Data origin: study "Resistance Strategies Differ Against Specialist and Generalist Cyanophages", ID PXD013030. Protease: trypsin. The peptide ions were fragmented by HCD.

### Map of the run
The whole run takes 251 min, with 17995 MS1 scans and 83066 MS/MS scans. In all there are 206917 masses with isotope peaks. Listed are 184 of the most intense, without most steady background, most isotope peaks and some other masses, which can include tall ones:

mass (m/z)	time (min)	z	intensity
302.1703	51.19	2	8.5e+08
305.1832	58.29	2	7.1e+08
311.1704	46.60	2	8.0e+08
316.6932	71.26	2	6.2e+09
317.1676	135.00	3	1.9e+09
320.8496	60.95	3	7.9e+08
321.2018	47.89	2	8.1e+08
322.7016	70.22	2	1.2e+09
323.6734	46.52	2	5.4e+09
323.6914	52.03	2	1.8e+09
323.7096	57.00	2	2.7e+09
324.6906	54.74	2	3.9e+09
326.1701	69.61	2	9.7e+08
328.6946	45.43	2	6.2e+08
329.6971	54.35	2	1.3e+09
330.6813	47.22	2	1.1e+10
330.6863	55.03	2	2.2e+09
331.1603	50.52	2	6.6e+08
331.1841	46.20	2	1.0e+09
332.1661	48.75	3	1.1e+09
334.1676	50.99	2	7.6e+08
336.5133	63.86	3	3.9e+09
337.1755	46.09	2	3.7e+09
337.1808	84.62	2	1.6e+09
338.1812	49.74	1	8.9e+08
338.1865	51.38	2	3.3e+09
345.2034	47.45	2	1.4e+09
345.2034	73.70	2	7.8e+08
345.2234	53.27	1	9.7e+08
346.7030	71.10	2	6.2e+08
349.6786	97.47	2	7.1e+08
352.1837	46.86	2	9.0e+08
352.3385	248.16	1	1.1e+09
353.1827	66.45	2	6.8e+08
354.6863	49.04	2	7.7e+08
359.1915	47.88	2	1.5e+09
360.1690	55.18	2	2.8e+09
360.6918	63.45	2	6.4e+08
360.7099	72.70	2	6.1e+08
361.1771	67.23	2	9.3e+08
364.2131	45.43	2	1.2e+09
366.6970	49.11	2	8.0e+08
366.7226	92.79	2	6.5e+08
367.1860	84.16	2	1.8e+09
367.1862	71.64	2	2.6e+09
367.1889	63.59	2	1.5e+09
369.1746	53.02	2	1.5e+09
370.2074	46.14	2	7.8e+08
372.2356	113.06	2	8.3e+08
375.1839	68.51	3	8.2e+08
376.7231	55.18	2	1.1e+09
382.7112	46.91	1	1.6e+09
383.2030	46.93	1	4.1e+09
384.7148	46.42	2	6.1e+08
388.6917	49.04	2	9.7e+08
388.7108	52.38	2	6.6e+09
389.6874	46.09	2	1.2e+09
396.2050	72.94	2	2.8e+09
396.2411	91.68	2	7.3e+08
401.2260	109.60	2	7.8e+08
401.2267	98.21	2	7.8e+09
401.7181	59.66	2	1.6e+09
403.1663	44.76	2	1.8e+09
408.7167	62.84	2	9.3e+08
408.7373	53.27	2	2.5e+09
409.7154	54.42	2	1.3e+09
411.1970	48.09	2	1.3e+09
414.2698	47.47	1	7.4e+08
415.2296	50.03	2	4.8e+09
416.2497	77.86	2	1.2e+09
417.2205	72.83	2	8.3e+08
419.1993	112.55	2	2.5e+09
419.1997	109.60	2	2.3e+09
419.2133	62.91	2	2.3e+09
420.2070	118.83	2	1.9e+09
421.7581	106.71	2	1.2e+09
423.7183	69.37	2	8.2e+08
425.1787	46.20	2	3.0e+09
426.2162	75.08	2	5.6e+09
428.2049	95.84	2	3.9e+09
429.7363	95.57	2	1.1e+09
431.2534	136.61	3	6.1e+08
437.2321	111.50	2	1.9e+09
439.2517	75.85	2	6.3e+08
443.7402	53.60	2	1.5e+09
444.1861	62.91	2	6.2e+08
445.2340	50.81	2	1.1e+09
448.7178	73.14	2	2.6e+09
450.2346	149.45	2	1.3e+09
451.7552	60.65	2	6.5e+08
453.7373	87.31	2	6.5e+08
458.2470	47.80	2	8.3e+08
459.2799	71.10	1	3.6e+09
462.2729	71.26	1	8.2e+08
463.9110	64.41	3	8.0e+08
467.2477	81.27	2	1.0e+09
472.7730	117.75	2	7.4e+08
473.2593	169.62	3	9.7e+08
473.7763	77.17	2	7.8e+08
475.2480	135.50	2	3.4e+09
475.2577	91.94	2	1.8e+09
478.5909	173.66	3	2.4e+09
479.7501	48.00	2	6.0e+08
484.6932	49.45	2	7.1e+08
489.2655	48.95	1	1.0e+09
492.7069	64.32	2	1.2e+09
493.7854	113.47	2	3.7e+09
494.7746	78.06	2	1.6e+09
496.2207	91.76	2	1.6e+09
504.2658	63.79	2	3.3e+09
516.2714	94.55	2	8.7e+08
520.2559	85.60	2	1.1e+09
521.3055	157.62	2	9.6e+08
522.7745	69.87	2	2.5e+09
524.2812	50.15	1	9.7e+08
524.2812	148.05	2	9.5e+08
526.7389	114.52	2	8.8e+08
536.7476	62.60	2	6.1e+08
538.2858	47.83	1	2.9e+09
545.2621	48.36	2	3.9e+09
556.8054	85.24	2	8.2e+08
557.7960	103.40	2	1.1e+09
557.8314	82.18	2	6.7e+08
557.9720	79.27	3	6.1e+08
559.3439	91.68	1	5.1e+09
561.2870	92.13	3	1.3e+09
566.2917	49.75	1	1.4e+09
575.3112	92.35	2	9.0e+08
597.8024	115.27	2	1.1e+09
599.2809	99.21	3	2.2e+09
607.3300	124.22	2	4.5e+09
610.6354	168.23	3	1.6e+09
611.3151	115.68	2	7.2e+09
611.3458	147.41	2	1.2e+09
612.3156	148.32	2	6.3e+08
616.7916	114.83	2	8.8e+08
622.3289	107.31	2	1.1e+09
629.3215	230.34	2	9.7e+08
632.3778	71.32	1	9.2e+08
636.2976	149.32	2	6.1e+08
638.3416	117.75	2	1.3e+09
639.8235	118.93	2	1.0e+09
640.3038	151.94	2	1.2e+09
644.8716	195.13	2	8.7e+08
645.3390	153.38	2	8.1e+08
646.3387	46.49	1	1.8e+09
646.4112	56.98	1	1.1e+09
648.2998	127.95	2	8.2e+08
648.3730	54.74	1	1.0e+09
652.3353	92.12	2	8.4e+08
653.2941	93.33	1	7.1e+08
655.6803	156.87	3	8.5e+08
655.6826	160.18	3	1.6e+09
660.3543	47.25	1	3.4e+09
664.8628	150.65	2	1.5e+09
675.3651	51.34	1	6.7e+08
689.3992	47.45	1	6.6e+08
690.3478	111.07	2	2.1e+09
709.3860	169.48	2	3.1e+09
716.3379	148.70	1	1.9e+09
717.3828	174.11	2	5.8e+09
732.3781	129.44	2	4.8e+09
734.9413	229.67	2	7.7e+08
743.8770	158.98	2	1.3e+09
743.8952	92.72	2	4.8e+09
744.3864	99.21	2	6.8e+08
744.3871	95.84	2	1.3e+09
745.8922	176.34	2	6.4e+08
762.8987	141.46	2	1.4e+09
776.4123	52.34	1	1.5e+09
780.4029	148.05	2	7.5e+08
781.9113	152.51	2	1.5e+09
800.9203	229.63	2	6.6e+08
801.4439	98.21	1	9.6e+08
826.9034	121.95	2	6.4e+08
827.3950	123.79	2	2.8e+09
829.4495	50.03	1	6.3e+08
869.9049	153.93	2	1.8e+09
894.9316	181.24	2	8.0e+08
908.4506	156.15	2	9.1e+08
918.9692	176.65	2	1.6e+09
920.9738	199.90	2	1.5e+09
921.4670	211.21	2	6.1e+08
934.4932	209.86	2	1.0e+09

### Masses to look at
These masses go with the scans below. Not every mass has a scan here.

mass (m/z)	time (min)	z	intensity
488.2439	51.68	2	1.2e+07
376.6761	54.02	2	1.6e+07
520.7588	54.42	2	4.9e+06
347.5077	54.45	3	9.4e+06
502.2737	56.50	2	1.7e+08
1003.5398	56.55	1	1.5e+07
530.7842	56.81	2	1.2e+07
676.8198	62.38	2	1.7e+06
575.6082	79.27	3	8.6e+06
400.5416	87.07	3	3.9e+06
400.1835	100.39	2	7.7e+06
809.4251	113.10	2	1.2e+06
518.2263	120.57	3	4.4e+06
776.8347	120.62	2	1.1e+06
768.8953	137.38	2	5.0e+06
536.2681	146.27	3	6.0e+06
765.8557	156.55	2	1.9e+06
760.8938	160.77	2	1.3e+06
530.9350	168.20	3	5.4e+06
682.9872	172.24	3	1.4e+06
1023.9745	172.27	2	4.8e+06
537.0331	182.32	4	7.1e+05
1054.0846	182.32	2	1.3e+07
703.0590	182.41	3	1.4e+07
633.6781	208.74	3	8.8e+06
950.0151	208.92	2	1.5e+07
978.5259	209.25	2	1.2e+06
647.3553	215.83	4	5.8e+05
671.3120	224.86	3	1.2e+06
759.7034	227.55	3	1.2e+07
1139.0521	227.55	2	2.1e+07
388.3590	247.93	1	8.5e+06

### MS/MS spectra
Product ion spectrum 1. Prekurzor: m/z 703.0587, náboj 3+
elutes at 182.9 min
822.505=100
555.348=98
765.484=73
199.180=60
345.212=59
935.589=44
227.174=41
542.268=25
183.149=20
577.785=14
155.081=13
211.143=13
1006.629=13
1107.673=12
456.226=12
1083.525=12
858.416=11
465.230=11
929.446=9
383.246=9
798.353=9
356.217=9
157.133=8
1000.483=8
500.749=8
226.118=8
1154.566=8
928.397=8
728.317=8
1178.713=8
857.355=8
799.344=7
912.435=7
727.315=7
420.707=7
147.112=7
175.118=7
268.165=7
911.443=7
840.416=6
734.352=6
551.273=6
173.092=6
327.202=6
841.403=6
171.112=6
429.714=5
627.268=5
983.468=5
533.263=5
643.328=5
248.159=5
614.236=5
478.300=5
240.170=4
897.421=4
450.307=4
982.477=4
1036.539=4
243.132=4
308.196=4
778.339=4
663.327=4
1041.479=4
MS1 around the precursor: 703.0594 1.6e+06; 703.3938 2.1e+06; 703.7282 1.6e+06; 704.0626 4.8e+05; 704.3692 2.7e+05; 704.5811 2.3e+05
Ranked matches:
1. IIETADNTAATAIGPIPLPTK (confidence 99%)
Explained peaks: 822.505 y8, 555.348 y5, 765.484 y7, 199.180 a2, 345.212 y3, 935.589 y9, 227.174 b2, 183.149 internal PI-CO, 155.081 internal GP, 211.143 internal PI, 1006.629 y10, 1107.673 y11, 1083.525 b11-H2O, 858.416 b8, 929.446 b9, 383.246 y7^2, 356.217 b3, 1000.483 b10, 1154.566 b12-H2O, 1178.713 y12, 912.435 b9-NH3, 147.112 y1, 268.165 internal IGP, 911.443 b9-H2O, 173.092 internal TA, 327.202 y3-H2O, 171.112 internal IG, 983.468 b10-NH3, 643.328 b6, 248.159 y2, 982.477 b10-H2O, 243.132 internal IE, 308.196 internal PIP

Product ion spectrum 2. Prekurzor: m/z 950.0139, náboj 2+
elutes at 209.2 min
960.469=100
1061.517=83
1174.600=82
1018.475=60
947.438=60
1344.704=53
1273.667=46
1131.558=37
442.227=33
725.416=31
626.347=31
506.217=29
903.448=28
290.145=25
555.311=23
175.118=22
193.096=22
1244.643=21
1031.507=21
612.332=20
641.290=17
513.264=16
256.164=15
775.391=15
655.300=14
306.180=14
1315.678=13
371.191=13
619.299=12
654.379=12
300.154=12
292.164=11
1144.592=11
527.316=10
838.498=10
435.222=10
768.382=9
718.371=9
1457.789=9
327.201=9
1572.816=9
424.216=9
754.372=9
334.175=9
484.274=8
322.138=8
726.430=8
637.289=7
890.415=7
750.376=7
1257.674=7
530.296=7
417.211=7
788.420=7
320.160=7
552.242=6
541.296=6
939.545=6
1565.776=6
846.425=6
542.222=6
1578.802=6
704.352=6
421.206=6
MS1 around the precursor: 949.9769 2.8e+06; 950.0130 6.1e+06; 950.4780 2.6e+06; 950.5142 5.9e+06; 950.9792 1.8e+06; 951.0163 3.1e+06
Ranked matches:
1. AALADIAVLTGGQVISEDR (confidence 99%)
Explained peaks: 960.469 y9, 1061.517 y10, 1174.600 y11, 1344.704 y13, 1273.667 y12, 442.227 b5, 725.416 b8, 626.347 b7, 506.217 y4, 903.448 y8, 290.145 y2, 555.311 b6, 175.118 y1, 256.164 b3, 371.191 internal ALAD, 619.299 y5, 300.154 internal LAD, 527.316 a6, 838.498 b9, 718.371 y6, 1457.789 y14, 327.201 b4, 1572.816 y15, 424.216 b5-H2O, 939.545 b10, 846.425 y7

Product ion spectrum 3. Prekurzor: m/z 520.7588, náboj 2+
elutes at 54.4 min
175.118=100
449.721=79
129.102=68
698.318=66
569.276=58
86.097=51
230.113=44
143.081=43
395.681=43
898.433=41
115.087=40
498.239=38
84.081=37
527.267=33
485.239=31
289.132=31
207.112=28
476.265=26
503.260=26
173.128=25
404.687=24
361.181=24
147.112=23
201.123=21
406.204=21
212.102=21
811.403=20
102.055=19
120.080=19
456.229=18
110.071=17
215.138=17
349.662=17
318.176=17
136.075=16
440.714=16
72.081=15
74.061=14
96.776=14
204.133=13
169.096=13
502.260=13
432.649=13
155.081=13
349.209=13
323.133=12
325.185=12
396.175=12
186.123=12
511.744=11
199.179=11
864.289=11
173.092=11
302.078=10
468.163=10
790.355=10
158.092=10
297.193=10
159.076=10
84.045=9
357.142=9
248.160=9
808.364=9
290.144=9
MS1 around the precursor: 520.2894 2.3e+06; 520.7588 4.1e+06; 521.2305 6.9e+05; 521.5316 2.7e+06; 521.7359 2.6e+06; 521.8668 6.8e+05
Ranked matches:
1. AASLEAHADR (confidence 99%)
Explained peaks: 175.118 y1, 449.721 y8^2, 698.318 y6, 569.276 y5, 86.097 Imm-L/I, 230.113 b3, 143.081 b2, 898.433 y8, 115.087 a2, 498.239 y4, 485.239 y9^2, 173.128 internal SL-CO, 361.181 y3, 201.123 internal SL, 406.204 y7^2, 212.102 b3-H2O, 811.403 y7, 102.055 Imm-E, 110.071 Imm-H, 349.662 y6^2, 440.714 y8-H2O^2, 325.185 b4-H2O, 158.092 y1-NH3, 159.076 internal AS, 84.045 Imm-E-H2O, 290.144 y2

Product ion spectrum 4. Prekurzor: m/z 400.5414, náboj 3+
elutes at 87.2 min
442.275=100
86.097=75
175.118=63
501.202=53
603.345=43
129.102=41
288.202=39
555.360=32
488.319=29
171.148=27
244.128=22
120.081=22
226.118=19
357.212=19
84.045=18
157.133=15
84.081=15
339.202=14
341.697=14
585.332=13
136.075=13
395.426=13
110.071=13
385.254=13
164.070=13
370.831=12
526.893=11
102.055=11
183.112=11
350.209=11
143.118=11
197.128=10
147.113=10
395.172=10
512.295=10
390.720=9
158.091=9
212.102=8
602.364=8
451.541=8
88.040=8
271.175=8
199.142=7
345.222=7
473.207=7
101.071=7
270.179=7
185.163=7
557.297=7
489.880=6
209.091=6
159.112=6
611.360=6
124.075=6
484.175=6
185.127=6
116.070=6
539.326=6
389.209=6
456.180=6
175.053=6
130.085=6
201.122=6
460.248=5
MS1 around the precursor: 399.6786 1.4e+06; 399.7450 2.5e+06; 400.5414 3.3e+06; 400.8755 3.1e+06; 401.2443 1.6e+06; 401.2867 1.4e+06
Ranked matches:
1. DRDNPNSLIR (confidence 99%)
Explained peaks: 86.097 Imm-L/I, 175.118 y1, 501.202 b4, 288.202 y2, 488.319 y4, 341.697 y6-NH3^2, 585.332 y5-NH3, 350.209 y6^2, 158.091 y1-NH3, 602.364 y5, 88.040 a1, 271.175 y2-NH3, 473.207 a4, 484.175 b4-NH3

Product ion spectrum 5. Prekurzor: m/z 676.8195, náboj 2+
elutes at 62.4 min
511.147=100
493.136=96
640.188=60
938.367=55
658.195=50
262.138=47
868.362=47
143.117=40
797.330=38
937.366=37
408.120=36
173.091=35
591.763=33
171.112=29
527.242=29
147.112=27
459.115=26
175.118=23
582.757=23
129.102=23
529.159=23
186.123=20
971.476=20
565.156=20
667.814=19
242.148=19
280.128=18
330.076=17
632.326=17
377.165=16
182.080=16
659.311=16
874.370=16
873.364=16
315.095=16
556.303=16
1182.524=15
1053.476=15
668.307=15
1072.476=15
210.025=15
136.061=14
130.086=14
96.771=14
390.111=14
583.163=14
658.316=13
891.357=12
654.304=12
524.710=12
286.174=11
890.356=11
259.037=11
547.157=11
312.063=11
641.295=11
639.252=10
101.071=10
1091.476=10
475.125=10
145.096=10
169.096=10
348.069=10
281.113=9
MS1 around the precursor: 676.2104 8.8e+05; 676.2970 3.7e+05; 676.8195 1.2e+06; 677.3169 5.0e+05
Ranked matches:
1. AVEK(cam)AGTFDDDK (confidence 90%)
Explained peaks: 262.138 y2, 868.362 y8, 143.117 a2, 797.330 y7, 591.763 y10^2, 171.112 b2, 527.242 y9^2, 147.112 y1, 582.757 y10-H2O^2, 129.102 y1-H2O, 667.814 parent-H2O^2, 377.165 y3, 556.303 b5, 1182.524 y10, 1053.476 y9, 668.307 parent-NH3^2, 130.086 y1-NH3, 641.295 y11^2, 639.252 y5

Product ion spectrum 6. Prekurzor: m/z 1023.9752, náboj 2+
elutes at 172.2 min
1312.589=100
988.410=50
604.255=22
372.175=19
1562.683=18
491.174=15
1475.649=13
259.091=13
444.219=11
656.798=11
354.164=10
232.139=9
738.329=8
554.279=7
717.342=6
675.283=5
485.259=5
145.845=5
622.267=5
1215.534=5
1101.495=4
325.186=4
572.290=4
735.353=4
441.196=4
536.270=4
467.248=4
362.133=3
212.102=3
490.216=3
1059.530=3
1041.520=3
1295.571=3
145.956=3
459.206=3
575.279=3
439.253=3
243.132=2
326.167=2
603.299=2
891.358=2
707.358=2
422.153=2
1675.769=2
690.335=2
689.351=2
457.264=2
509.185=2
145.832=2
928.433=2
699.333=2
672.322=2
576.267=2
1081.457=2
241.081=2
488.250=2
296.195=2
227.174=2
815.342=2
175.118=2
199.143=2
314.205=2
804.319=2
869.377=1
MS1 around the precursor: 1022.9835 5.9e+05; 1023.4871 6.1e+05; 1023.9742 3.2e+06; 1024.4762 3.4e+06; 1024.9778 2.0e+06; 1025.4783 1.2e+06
Ranked matches:
1. EELLSYPNLPSEAC(cam)PDGR (confidence 99%)
Explained peaks: 1312.589 y12, 988.410 y9, 372.175 b3, 1562.683 y14, 1475.649 y13, 259.091 b2, 444.219 y4, 656.798 y12^2, 354.164 b3-H2O, 232.139 y2, 738.329 y13^2, 554.279 b5-H2O, 717.342 b6-H2O, 675.283 y6, 485.259 b4, 1215.534 y11, 1101.495 y10, 325.186 internal PNL, 572.290 b5, 735.353 b6, 467.248 b4-H2O, 212.102 internal PN, 1059.530 b9, 1041.520 b9-H2O, 1295.571 y12-NH3, 243.132 internal EL, 891.358 y8, 707.358 a6, 1675.769 y15, 457.264 a4, 928.433 b8-H2O, 241.081 b2-H2O, 488.250 internal YPNL, 296.195 internal LLS-H2O, 227.174 internal LL, 175.118 y1, 314.205 internal LLS, 804.319 y7

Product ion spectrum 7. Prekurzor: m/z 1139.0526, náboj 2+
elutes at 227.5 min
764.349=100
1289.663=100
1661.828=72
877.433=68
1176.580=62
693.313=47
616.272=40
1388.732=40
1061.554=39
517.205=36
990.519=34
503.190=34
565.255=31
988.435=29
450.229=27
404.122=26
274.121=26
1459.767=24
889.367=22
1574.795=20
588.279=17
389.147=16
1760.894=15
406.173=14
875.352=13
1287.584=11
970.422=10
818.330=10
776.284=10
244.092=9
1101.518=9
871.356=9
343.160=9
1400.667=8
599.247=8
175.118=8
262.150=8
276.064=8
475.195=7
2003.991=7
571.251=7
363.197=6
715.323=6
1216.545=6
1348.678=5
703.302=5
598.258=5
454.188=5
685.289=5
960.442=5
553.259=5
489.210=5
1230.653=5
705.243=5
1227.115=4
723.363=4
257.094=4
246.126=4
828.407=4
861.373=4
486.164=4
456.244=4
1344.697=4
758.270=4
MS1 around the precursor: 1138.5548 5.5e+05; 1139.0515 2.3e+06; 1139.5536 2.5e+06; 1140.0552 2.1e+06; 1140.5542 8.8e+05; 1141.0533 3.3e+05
Ranked matches:
1. IC(cam)DQVSDAVLDALLAQDSTSR (confidence 99%)
Explained peaks: 764.349 y7, 1289.663 y12, 1661.828 y16, 877.433 y8, 1176.580 y11, 693.313 y6, 616.272 b5, 1388.732 y13, 1061.554 y10, 517.205 b4, 990.519 y9, 503.190 internal C(cam)DQV, 565.255 y5, 988.435 b9, 450.229 y4, 404.122 internal C(cam)DQ, 274.121 b2, 1459.767 y14, 889.367 b8, 1574.795 y15, 588.279 a5, 389.147 b3, 1760.894 y17, 1287.584 b12, 970.422 b9-H2O, 818.330 b7, 244.092 internal DQ, 1101.518 b10, 871.356 b8-H2O, 343.160 internal DQV, 1400.667 b13, 599.247 b5-NH3, 175.118 y1, 262.150 y2, 276.064 internal C(cam)D, 2003.991 y19, 363.197 y3, 1216.545 b11, 703.302 b6, 598.258 b5-H2O, 685.289 b6-H2O, 960.442 a9, 489.210 a4, 246.126 a2, 861.373 a8

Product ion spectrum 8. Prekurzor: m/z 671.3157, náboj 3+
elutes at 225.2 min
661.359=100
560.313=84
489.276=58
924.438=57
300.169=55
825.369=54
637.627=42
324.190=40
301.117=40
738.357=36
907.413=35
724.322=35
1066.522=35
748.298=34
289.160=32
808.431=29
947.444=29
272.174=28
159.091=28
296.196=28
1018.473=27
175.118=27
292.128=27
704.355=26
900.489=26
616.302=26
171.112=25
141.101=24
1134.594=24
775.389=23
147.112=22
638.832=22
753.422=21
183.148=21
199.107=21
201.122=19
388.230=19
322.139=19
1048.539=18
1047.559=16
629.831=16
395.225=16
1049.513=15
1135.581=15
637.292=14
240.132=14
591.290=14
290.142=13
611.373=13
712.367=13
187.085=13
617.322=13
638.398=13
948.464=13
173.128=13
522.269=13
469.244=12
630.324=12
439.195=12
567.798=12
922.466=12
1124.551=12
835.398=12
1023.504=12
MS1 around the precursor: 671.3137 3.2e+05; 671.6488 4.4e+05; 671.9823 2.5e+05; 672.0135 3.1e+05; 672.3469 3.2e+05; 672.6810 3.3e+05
Ranked matches:
1. TPSGM(ox)DSWSFFDHLLQK (confidence 90%)
Explained peaks: 637.627 y16^3, 907.413 y15^2, 159.091 Imm-W, 704.355 y11^2, 900.489 y7, 171.112 a2, 1134.594 y9, 147.112 y1, 753.422 y6, 199.107 b2, 1047.559 y8, 638.398 y5, 567.798 y9^2

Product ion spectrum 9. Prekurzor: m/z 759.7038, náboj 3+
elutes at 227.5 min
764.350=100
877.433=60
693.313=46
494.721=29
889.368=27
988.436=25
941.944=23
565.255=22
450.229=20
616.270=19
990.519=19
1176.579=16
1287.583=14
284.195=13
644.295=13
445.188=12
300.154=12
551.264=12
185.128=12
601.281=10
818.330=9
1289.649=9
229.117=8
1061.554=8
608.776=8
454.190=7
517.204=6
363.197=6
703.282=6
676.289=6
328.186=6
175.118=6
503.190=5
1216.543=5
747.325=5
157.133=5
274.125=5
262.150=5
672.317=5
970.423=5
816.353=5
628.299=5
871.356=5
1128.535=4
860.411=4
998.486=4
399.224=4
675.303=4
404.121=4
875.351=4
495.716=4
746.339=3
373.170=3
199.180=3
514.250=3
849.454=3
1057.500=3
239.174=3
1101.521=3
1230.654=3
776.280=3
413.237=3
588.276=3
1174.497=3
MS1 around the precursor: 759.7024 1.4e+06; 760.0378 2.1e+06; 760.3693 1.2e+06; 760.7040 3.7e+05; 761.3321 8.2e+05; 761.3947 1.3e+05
The same neutral mass as scan 7, at another charge and at about the same time. The peaks in common include that scan's y4, y5, y6, y7, y8, y9, y10 and y11.
Ranked matches:
1. IC(cam)DQVSDAVLDALLAQDSTSR (confidence 99%)
Explained peaks: 764.350 y7, 877.433 y8, 693.313 y6, 889.368 b8, 988.436 b9, 565.255 y5, 450.229 y4, 616.270 b5, 990.519 y9, 1176.579 y11, 1287.583 b12, 284.195 internal AVL, 300.154 internal LDA, 185.128 internal AL, 818.330 b7, 229.117 internal LD, 1061.554 y10, 517.204 b4, 363.197 y3, 676.289 y6-NH3, 328.186 internal VLD, 175.118 y1, 503.190 internal C(cam)DQV, 1216.543 b11, 747.325 y7-NH3, 157.133 internal AL-CO, 262.150 y2, 970.423 b9-H2O, 871.356 b8-H2O, 860.411 y8-NH3, 399.224 internal DAVL, 675.303 y6-H2O, 404.121 internal C(cam)DQ, 746.339 y7-H2O, 373.170 internal VSDA, 1101.521 b10, 413.237 internal LDAL, 588.276 a5

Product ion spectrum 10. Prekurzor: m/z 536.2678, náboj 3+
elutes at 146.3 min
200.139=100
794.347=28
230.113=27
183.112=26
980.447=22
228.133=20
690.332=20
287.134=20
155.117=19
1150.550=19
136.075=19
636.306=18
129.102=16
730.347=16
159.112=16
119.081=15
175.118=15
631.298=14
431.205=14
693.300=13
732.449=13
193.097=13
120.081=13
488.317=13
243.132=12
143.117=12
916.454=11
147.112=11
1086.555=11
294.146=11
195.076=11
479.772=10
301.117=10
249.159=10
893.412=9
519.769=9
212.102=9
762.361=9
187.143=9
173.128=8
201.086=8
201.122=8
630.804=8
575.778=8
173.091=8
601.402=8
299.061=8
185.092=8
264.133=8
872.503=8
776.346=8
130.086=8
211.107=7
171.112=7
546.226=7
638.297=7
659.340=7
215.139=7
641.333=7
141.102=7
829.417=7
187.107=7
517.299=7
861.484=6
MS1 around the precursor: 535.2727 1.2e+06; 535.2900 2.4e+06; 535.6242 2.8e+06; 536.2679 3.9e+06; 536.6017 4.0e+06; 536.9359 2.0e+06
Ranked matches:
1. NLTQGLSVTFDHM(ox)K (confidence 99%)
Explained peaks: 200.139 a2, 794.347 y6, 230.113 internal TQ, 183.112 internal LS-H2O, 980.447 y8, 228.133 b2, 690.332 y12^2, 287.134 internal TQG, 1150.550 y10, 129.102 y1-H2O, 730.347 y6-CH4SO, 159.112 internal SV-CO, 631.298 y11-NH3^2, 431.205 y3, 693.300 y5, 120.081 Imm-F, 143.117 internal GL-CO, 916.454 y8-CH4SO, 147.112 y1, 1086.555 y10-CH4SO, 294.146 y2, 893.412 y7, 212.102 internal TQ-H2O, 187.143 internal LT-CO, 173.128 internal LS-CO, 201.122 internal LS, 630.804 y11-H2O^2, 575.778 y10^2, 130.086 y1-NH3, 211.107 b2-NH3, 171.112 internal GL, 546.226 y4, 215.139 internal LT, 829.417 y7-CH4SO, 187.107 internal SV

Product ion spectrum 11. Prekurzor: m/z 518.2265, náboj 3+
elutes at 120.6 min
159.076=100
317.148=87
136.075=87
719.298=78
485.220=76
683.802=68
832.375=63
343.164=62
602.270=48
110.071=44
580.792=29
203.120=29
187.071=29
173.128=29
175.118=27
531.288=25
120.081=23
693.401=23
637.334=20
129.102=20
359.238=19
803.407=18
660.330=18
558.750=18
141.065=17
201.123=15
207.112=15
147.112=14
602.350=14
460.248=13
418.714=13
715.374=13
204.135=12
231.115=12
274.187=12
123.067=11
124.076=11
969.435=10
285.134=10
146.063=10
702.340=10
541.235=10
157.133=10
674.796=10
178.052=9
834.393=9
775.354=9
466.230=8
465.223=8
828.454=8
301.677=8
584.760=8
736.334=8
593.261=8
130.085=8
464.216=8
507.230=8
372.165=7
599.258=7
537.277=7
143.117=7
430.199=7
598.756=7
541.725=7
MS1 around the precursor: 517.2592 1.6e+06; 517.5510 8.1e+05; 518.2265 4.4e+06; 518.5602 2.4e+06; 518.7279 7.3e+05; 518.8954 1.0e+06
Ranked matches:
1. DAYSFHGDEGDLAR (confidence 99%)
Explained peaks: 159.076 a2, 136.075 Imm-Y, 485.220 y9^2, 683.802 y12^2, 832.375 y8, 602.270 y11^2, 110.071 Imm-H, 187.071 b2, 175.118 y1, 531.288 y5, 120.081 Imm-F, 359.238 y3, 660.330 y6, 558.750 y10^2, 969.435 y9, 285.134 internal FH, 674.796 y12-H2O^2, 775.354 y7, 593.261 y11-H2O^2, 372.165 internal SFH

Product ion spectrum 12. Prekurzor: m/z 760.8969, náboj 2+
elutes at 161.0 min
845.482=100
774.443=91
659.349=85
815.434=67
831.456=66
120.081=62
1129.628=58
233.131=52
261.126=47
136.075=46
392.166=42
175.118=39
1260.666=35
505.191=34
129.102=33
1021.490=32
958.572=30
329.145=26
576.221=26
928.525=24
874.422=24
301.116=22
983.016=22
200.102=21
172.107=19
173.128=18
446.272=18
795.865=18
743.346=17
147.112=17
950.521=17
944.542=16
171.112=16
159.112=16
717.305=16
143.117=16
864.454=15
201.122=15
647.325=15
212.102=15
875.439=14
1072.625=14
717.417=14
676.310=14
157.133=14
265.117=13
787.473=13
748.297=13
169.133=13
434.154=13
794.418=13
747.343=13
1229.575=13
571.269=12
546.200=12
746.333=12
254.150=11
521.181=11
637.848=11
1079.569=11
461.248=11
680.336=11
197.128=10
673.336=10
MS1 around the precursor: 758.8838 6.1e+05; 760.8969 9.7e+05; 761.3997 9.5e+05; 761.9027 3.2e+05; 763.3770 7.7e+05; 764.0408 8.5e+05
Ranked matches:
1. M(ox)LMGNLAGTAVTAVR (confidence 99%)
Explained peaks: 845.482 y9, 774.443 y8, 1129.628 y12, 233.131 a2, 261.126 b2, 392.166 b3, 175.118 y1, 1260.666 y13, 958.572 y10, 446.272 y4, 717.417 y7, 676.310 b6, 747.343 b7, 546.200 b5-NH3, 197.128 b2-CH4SO

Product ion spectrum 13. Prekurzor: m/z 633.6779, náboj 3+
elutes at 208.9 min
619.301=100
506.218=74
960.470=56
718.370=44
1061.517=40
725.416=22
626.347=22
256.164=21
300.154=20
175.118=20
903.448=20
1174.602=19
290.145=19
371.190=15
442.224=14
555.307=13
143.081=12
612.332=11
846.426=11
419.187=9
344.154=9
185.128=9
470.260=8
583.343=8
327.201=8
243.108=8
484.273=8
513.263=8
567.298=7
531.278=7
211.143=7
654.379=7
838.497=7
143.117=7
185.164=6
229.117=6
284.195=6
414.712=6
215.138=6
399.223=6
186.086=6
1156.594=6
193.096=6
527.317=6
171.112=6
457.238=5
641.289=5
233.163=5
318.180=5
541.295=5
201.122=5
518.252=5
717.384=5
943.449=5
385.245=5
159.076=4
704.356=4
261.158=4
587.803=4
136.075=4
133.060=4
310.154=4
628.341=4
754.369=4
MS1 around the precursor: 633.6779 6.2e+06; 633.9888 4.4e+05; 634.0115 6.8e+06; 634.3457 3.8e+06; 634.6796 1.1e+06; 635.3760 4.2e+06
Same neutral mass as scan 2, at another charge and at about the same time. Shared peaks include scan 2's y4, y5, y6, y7, y8, y9, y10 and y11.
Ranked matches:
1. AALADIAVLTGGQVISEDR (confidence 99%)
Explained peaks: 619.301 y5, 506.218 y4, 960.470 y9, 718.370 y6, 1061.517 y10, 725.416 b8, 626.347 b7, 256.164 b3, 300.154 internal LAD, 175.118 y1, 903.448 y8, 1174.602 y11, 290.145 y2, 371.190 internal ALAD, 442.224 b5, 555.307 b6, 143.081 b2, 846.426 y7, 419.187 y3, 344.154 internal TGGQ, 185.128 internal AL, 327.201 b4, 243.108 internal GGQ, 838.497 b9, 143.117 internal AV-CO, 229.117 internal DI, 284.195 internal IAV, 414.712 y7-H2O^2, 215.138 internal LT, 399.223 internal DIAV, 186.086 internal GQ, 1156.594 y11-H2O, 527.317 a6, 171.112 internal AV, 201.122 internal IS, 943.449 y9-NH3, 385.245 internal AVLT, 159.076 internal TG, 587.803 y11^2, 310.154 y5^2

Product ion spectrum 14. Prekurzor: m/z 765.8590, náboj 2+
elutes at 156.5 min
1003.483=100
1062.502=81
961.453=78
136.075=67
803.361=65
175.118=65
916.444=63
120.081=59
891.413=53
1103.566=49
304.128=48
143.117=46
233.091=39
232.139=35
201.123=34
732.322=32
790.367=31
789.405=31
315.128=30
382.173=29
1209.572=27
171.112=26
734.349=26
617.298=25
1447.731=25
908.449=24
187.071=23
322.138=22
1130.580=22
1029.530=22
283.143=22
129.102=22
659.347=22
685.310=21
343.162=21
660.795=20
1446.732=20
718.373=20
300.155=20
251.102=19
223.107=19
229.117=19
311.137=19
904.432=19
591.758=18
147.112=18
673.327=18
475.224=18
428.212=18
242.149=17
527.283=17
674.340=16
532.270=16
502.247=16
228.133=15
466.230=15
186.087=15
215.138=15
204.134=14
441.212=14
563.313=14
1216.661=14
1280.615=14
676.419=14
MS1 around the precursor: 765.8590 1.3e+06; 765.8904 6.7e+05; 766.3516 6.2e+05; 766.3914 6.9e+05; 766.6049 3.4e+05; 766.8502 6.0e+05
Ranked matches:
1. YSAFTGDASVLEDR (confidence 99%)
Explained peaks: 1062.502 y10, 961.453 y9, 136.075 Imm-Y, 175.118 y1, 120.081 Imm-F, 304.128 b3-H2O, 233.091 b2-H2O, 789.405 y7, 1209.572 y11, 322.138 b3, 718.373 y6, 251.102 b2, 223.107 a2, 904.432 y8, 532.270 y4, 1280.615 y12

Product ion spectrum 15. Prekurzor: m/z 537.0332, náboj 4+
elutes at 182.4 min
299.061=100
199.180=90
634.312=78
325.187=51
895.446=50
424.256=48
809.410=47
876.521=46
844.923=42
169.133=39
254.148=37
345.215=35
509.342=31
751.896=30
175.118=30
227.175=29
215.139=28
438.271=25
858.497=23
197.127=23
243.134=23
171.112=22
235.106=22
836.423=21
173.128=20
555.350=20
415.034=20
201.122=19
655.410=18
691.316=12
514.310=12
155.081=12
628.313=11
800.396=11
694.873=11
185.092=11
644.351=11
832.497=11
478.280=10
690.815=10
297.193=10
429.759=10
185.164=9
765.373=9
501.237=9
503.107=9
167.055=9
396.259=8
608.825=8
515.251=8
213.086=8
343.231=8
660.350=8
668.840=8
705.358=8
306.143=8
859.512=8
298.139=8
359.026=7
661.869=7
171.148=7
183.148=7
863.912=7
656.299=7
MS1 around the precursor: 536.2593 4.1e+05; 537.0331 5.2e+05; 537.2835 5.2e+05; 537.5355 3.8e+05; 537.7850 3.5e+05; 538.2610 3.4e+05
Ranked matches: no peptide assigned

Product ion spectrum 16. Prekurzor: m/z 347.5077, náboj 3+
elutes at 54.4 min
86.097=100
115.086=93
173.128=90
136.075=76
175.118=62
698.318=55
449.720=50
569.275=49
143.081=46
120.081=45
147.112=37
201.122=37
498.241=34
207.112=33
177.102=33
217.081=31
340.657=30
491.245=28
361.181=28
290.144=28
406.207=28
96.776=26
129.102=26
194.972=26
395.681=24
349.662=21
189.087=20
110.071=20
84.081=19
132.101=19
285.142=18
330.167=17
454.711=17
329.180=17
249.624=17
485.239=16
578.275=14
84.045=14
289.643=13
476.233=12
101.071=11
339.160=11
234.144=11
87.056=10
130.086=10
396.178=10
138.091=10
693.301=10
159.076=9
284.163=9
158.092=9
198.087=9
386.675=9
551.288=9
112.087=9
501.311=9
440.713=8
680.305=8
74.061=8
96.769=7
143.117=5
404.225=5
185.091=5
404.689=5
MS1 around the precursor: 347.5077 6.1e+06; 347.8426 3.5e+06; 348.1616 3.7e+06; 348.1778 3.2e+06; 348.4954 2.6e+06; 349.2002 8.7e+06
The same neutral mass as scan 3, in a different charge state and at about the same time. Recurring here: scan 3's y3, y4, y5, y6, y6^2, y7^2, y8^2 and y9^2.
Ranked matches:
1. AASLEAHADR (confidence 99%)
Explained peaks: 86.097 Imm-L/I, 115.086 a2, 173.128 internal SL-CO, 175.118 y1, 698.318 y6, 449.720 y8^2, 569.275 y5, 143.081 b2, 201.122 internal SL, 498.241 y4, 340.657 y6-H2O^2, 361.181 y3, 290.144 y2, 406.207 y7^2, 349.662 y6^2, 110.071 Imm-H, 285.142 y5^2, 330.167 internal SLE, 249.624 y4^2, 485.239 y9^2, 84.045 Imm-E-H2O, 476.233 y9-H2O^2, 159.076 internal AS, 158.092 y1-NH3, 112.087 Imm-R-NH3, 440.713 y8-H2O^2, 680.305 y6-H2O

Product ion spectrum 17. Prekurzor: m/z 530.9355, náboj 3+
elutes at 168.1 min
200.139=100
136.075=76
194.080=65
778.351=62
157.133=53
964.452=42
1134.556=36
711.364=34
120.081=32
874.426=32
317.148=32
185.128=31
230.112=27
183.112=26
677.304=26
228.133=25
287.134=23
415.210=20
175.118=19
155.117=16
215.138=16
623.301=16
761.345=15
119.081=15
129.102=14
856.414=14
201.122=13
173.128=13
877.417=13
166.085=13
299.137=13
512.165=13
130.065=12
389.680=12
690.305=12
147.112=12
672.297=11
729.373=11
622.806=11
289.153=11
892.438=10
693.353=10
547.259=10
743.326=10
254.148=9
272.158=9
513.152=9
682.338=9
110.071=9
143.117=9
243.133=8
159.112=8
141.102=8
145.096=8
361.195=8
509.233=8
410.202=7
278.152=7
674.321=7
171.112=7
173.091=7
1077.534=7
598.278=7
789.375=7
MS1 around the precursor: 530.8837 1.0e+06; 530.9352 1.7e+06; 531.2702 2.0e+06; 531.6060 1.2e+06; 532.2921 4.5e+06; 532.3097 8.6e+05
Relative to scan 10, the neutral mass is about 16.00 Da lighter. Shared peaks include scan 10's b2 and y1. Shifted by that mass: scan 10's y2 to 278.152, y3 to 415.210, y5 to 677.304, y6 to 778.351, y7 to 877.417.
Ranked matches:
1. NLTQGLSVTFDHMK (confidence 99%)
Explained peaks: 200.139 a2, 778.351 y6, 964.452 y8, 1134.556 y10, 120.081 Imm-F, 677.304 y5, 228.133 b2, 287.134 internal TQG, 415.210 y3, 623.301 y11-NH3^2, 129.102 y1-H2O, 877.417 y7, 389.680 y6^2, 147.112 y1, 622.806 y11-H2O^2, 682.338 y12^2, 110.071 Imm-H, 278.152 y2, 1077.534 y9

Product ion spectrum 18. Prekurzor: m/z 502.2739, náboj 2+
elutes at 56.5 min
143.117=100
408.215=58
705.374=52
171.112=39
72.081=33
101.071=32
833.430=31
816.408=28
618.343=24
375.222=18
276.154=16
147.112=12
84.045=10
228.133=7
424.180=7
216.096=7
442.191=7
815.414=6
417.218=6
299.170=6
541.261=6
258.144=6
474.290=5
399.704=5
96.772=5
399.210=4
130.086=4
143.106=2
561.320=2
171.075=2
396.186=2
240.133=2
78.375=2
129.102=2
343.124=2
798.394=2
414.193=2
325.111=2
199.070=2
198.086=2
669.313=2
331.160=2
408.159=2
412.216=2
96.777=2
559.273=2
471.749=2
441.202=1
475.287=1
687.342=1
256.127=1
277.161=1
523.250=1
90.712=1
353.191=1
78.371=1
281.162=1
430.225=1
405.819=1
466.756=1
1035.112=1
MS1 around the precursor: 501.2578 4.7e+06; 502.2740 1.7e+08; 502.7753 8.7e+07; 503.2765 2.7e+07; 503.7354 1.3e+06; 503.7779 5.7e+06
Ranked matches:
1. AVQSGSVVEK (confidence 99%)
Explained peaks: 143.117 a2, 408.215 y8-H2O^2, 705.374 y7, 171.112 b2, 72.081 Imm-V, 101.071 Imm-Q, 833.430 y8, 816.408 y8-NH3, 618.343 y6, 375.222 y3, 276.154 y2, 147.112 y1, 84.045 Imm-E-H2O, 228.133 internal VQ, 216.096 internal QS, 815.414 y8-H2O, 417.218 y8^2, 299.170 b3, 258.144 y2-H2O, 474.290 y4, 130.086 y1-NH3, 561.320 y5, 129.102 y1-H2O, 198.086 internal QS-H2O, 331.160 internal SGSV, 353.191 y7^2, 281.162 y5^2, 466.756 y9^2

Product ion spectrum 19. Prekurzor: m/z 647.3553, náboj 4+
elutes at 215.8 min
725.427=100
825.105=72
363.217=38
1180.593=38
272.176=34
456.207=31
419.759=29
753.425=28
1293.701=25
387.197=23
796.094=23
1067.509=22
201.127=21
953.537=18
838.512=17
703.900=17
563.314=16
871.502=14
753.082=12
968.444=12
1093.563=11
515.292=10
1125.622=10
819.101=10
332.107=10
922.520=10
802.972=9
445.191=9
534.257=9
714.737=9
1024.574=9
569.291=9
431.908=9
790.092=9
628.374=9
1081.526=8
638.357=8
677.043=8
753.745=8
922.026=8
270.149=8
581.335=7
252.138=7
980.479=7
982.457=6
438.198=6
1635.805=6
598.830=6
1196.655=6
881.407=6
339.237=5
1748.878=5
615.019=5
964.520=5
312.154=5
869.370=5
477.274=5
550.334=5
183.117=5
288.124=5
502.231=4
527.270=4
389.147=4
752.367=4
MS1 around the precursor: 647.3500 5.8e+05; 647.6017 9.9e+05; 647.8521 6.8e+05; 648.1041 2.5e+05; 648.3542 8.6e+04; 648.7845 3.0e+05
Ranked matches:
1. ISEDLWTHVVLPATADLPLKPDR (confidence 99%)
Explained peaks: 725.427 y6, 825.105 y22^3, 363.217 y6^2, 1180.593 b10, 456.207 internal PATAD, 419.759 y7^2, 1293.701 parent^2, 387.197 y3, 796.094 y21^3, 953.537 y8, 838.512 y7, 703.900 y13^2, 563.314 y10^2, 871.502 y16^2, 753.082 y20^3, 515.292 y4, 1125.622 y10, 332.107 internal SED, 922.520 y17^2 isotope, 802.972 y15^2, 445.191 b4, 714.737 y19^3, 1024.574 y9, 569.291 internal PATADL, 431.908 y12^3, 628.374 y5, 1081.526 b9, 638.357 y12-H2O^2, 677.043 y18^3, 922.026 y17^2, 581.335 y16^3, 982.457 b8, 598.830 y11^2, 1196.655 y11, 339.237 internal PLK, 1748.878 b16, 615.019 y17^3, 312.154 b3-H2O, 477.274 y8^2

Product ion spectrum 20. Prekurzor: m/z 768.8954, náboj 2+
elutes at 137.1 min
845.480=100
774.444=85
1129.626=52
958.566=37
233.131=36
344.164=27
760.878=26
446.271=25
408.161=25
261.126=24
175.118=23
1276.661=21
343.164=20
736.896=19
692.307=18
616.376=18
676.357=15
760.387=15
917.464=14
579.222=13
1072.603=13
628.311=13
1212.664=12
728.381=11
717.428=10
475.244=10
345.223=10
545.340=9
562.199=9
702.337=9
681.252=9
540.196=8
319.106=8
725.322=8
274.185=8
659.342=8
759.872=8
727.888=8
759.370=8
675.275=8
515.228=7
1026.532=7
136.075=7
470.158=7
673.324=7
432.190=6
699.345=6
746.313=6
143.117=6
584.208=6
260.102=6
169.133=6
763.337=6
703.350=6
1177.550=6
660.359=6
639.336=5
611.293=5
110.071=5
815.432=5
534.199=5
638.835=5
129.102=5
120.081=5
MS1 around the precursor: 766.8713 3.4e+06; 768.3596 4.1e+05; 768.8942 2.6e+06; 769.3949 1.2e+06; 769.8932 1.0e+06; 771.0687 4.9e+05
Relative to scan 12, this peptide measures about 16.00 Da heavier. Recurring here: scan 12's b2, y1, y4, y7, y8, y9, y10 and y12. Shifted by that mass: that scan's b3 to 408.161, b6 to 692.307, y13 to 1276.661.
Ranked matches:
1. M(ox)LM(ox)GNLAGTAVTAVR (confidence 99%)
Explained peaks: 845.480 y9, 774.444 y8, 1129.626 y12, 958.566 y10, 233.131 a2, 344.164 b3-CH4SO, 446.271 y4, 408.161 b3, 261.126 b2, 175.118 y1, 1276.661 y13, 736.896 parent-CH4SO^2, 692.307 b6, 616.376 y6, 760.387 parent-NH3^2, 579.222 b5, 1072.603 y11, 628.311 b6-CH4SO, 1212.664 y13-CH4SO, 717.428 y7, 345.223 y3, 545.340 y5, 562.199 b5-NH3, 319.106 internal M(ox)GN, 274.185 y2, 675.275 b6-NH3, 515.228 b5-CH4SO, 432.190 internal LM(ox)GN, 699.345 b7-CH4SO, 746.313 b7-NH3, 639.336 y13^2 isotope, 638.835 y13^2

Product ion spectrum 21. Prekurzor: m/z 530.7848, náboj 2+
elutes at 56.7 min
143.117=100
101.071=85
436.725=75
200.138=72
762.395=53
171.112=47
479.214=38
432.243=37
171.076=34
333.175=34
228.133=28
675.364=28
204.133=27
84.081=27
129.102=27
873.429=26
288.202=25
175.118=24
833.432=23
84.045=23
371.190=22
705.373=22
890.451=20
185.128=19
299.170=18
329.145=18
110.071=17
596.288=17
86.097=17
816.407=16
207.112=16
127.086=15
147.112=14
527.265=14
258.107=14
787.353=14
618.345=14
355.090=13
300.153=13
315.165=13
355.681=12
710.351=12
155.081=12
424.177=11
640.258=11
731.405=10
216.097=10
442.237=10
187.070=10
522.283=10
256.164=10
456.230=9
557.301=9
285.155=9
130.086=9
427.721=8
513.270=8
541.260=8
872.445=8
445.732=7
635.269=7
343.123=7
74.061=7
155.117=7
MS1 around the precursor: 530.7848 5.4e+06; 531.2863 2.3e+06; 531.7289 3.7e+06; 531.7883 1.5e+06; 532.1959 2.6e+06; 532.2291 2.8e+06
Against scan 18, the neutral mass is about 57.02 Da heavier. The peaks in common include scan 18's b2, b3 and y1. Shifted by that mass: that scan's y2 to 333.175, y3 to 432.243, y5 to 618.345, y6 to 675.364, y7 to 762.395.
Ranked matches:
1. AVQSGSVVE(cam)K (confidence 75%)
Explained peaks: 143.117 a2, 101.071 Imm-Q, 436.725 y8-H2O^2, 762.395 y7, 171.112 b2, 432.243 y3, 333.175 y2, 675.364 y6, 84.081 Imm-K-NH3, 129.102 y1-H2O, 873.429 y8-NH3, 84.045 Imm-Q-NH3, 890.451 y8, 299.170 b3, 147.112 y1, 618.345 y5, 315.165 y2-H2O, 130.086 y1-NH3, 872.445 y8-H2O, 445.732 y8^2

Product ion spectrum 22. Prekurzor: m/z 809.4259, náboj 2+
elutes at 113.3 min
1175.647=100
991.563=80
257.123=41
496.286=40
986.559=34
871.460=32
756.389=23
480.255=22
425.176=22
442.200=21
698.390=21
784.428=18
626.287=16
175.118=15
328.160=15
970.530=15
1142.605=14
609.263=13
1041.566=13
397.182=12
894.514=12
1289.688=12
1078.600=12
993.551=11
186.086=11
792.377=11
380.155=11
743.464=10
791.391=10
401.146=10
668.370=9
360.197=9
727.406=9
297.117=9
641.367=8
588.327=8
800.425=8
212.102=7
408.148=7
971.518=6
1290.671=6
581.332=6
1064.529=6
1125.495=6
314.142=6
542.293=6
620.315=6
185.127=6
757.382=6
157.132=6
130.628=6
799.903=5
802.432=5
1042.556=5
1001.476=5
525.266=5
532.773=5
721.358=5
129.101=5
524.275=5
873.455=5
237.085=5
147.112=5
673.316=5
Ranked matches: unassigned

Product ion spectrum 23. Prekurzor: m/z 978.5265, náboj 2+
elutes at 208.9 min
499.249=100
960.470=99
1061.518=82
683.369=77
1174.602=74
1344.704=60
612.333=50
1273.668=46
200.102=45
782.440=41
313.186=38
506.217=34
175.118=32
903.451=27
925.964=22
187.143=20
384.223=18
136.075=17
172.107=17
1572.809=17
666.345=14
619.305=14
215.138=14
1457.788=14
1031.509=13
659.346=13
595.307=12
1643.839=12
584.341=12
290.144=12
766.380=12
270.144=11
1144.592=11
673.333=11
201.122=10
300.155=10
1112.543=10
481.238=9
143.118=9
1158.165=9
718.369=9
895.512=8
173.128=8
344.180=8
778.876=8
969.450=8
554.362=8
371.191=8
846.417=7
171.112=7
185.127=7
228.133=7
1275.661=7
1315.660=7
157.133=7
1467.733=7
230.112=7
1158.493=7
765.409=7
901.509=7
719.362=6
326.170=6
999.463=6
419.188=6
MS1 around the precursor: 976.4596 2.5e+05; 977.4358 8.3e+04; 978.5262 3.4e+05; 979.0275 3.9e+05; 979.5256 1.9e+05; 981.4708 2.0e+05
Against scan 2, the neutral mass is about 57.03 Da heavier. Recurring here: scan 2's y8, y9, y10, y11, y12, y13, y14 and y15. Moved by the same mass: scan 2's b3 to 313.186, b4 to 384.223, b5 to 499.249, b6 to 612.333, b7 to 683.369.
Ranked matches:
1. (cam)-AALADIAVLTGGQVISEDR (confidence 60%)
Explained peaks: 499.249 b5, 960.470 y9, 1061.518 y10, 683.369 b7, 1174.602 y11, 1344.704 y13, 612.333 b6, 1273.668 y12, 200.102 b2, 782.440 b8, 313.186 b3, 506.217 y4, 175.118 y1, 903.451 y8, 187.143 internal LT-CO, 384.223 b4, 172.107 a2, 1572.809 y15, 619.305 y5, 215.138 internal LT, 1457.788 y14, 1643.839 y16, 584.341 a6, 290.144 y2, 201.122 internal IS, 300.155 internal LAD, 481.238 b5-H2O, 143.118 internal AV-CO, 718.369 y6, 895.512 b9, 173.128 internal IS-CO, 371.191 internal ALAD, 171.112 internal AV, 185.127 internal AL, 228.133 internal QV, 157.133 internal AL-CO, 419.188 y3

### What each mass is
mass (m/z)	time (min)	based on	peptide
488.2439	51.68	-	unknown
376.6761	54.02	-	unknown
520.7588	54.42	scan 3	AASLEAHADR
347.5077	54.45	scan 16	AASLEAHADR
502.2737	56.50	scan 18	AVQSGSVVEK
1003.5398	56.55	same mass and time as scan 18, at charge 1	AVQSGSVVEK
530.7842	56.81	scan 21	AVQSGSVVE(cam)K (uncertain)
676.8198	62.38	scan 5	AVEK(cam)AGTFDDDK
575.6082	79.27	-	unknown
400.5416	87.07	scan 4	DRDNPNSLIR
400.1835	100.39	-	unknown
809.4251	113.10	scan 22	unknown
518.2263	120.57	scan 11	DAYSFHGDEGDLAR
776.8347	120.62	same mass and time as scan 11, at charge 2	DAYSFHGDEGDLAR
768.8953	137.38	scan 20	M(ox)LM(ox)GNLAGTAVTAVR
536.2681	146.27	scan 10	NLTQGLSVTFDHM(ox)K
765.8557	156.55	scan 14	YSAFTGDASVLEDR
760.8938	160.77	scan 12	M(ox)LMGNLAGTAVTAVR
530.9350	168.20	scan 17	NLTQGLSVTFDHMK
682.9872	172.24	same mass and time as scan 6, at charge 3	EELLSYPNLPSEAC(cam)PDGR
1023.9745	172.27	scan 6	EELLSYPNLPSEAC(cam)PDGR
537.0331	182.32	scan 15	unknown
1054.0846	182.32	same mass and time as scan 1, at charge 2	IIETADNTAATAIGPIPLPTK
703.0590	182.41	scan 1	IIETADNTAATAIGPIPLPTK
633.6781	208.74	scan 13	AALADIAVLTGGQVISEDR
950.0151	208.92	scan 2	AALADIAVLTGGQVISEDR
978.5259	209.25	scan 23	(cam)-AALADIAVLTGGQVISEDR (uncertain)
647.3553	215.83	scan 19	ISEDLWTHVVLPATADLPLKPDR
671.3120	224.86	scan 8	TPSGM(ox)DSWSFFDHLLQK
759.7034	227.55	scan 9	IC(cam)DQVSDAVLDALLAQDSTSR
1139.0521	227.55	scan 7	IC(cam)DQVSDAVLDALLAQDSTSR
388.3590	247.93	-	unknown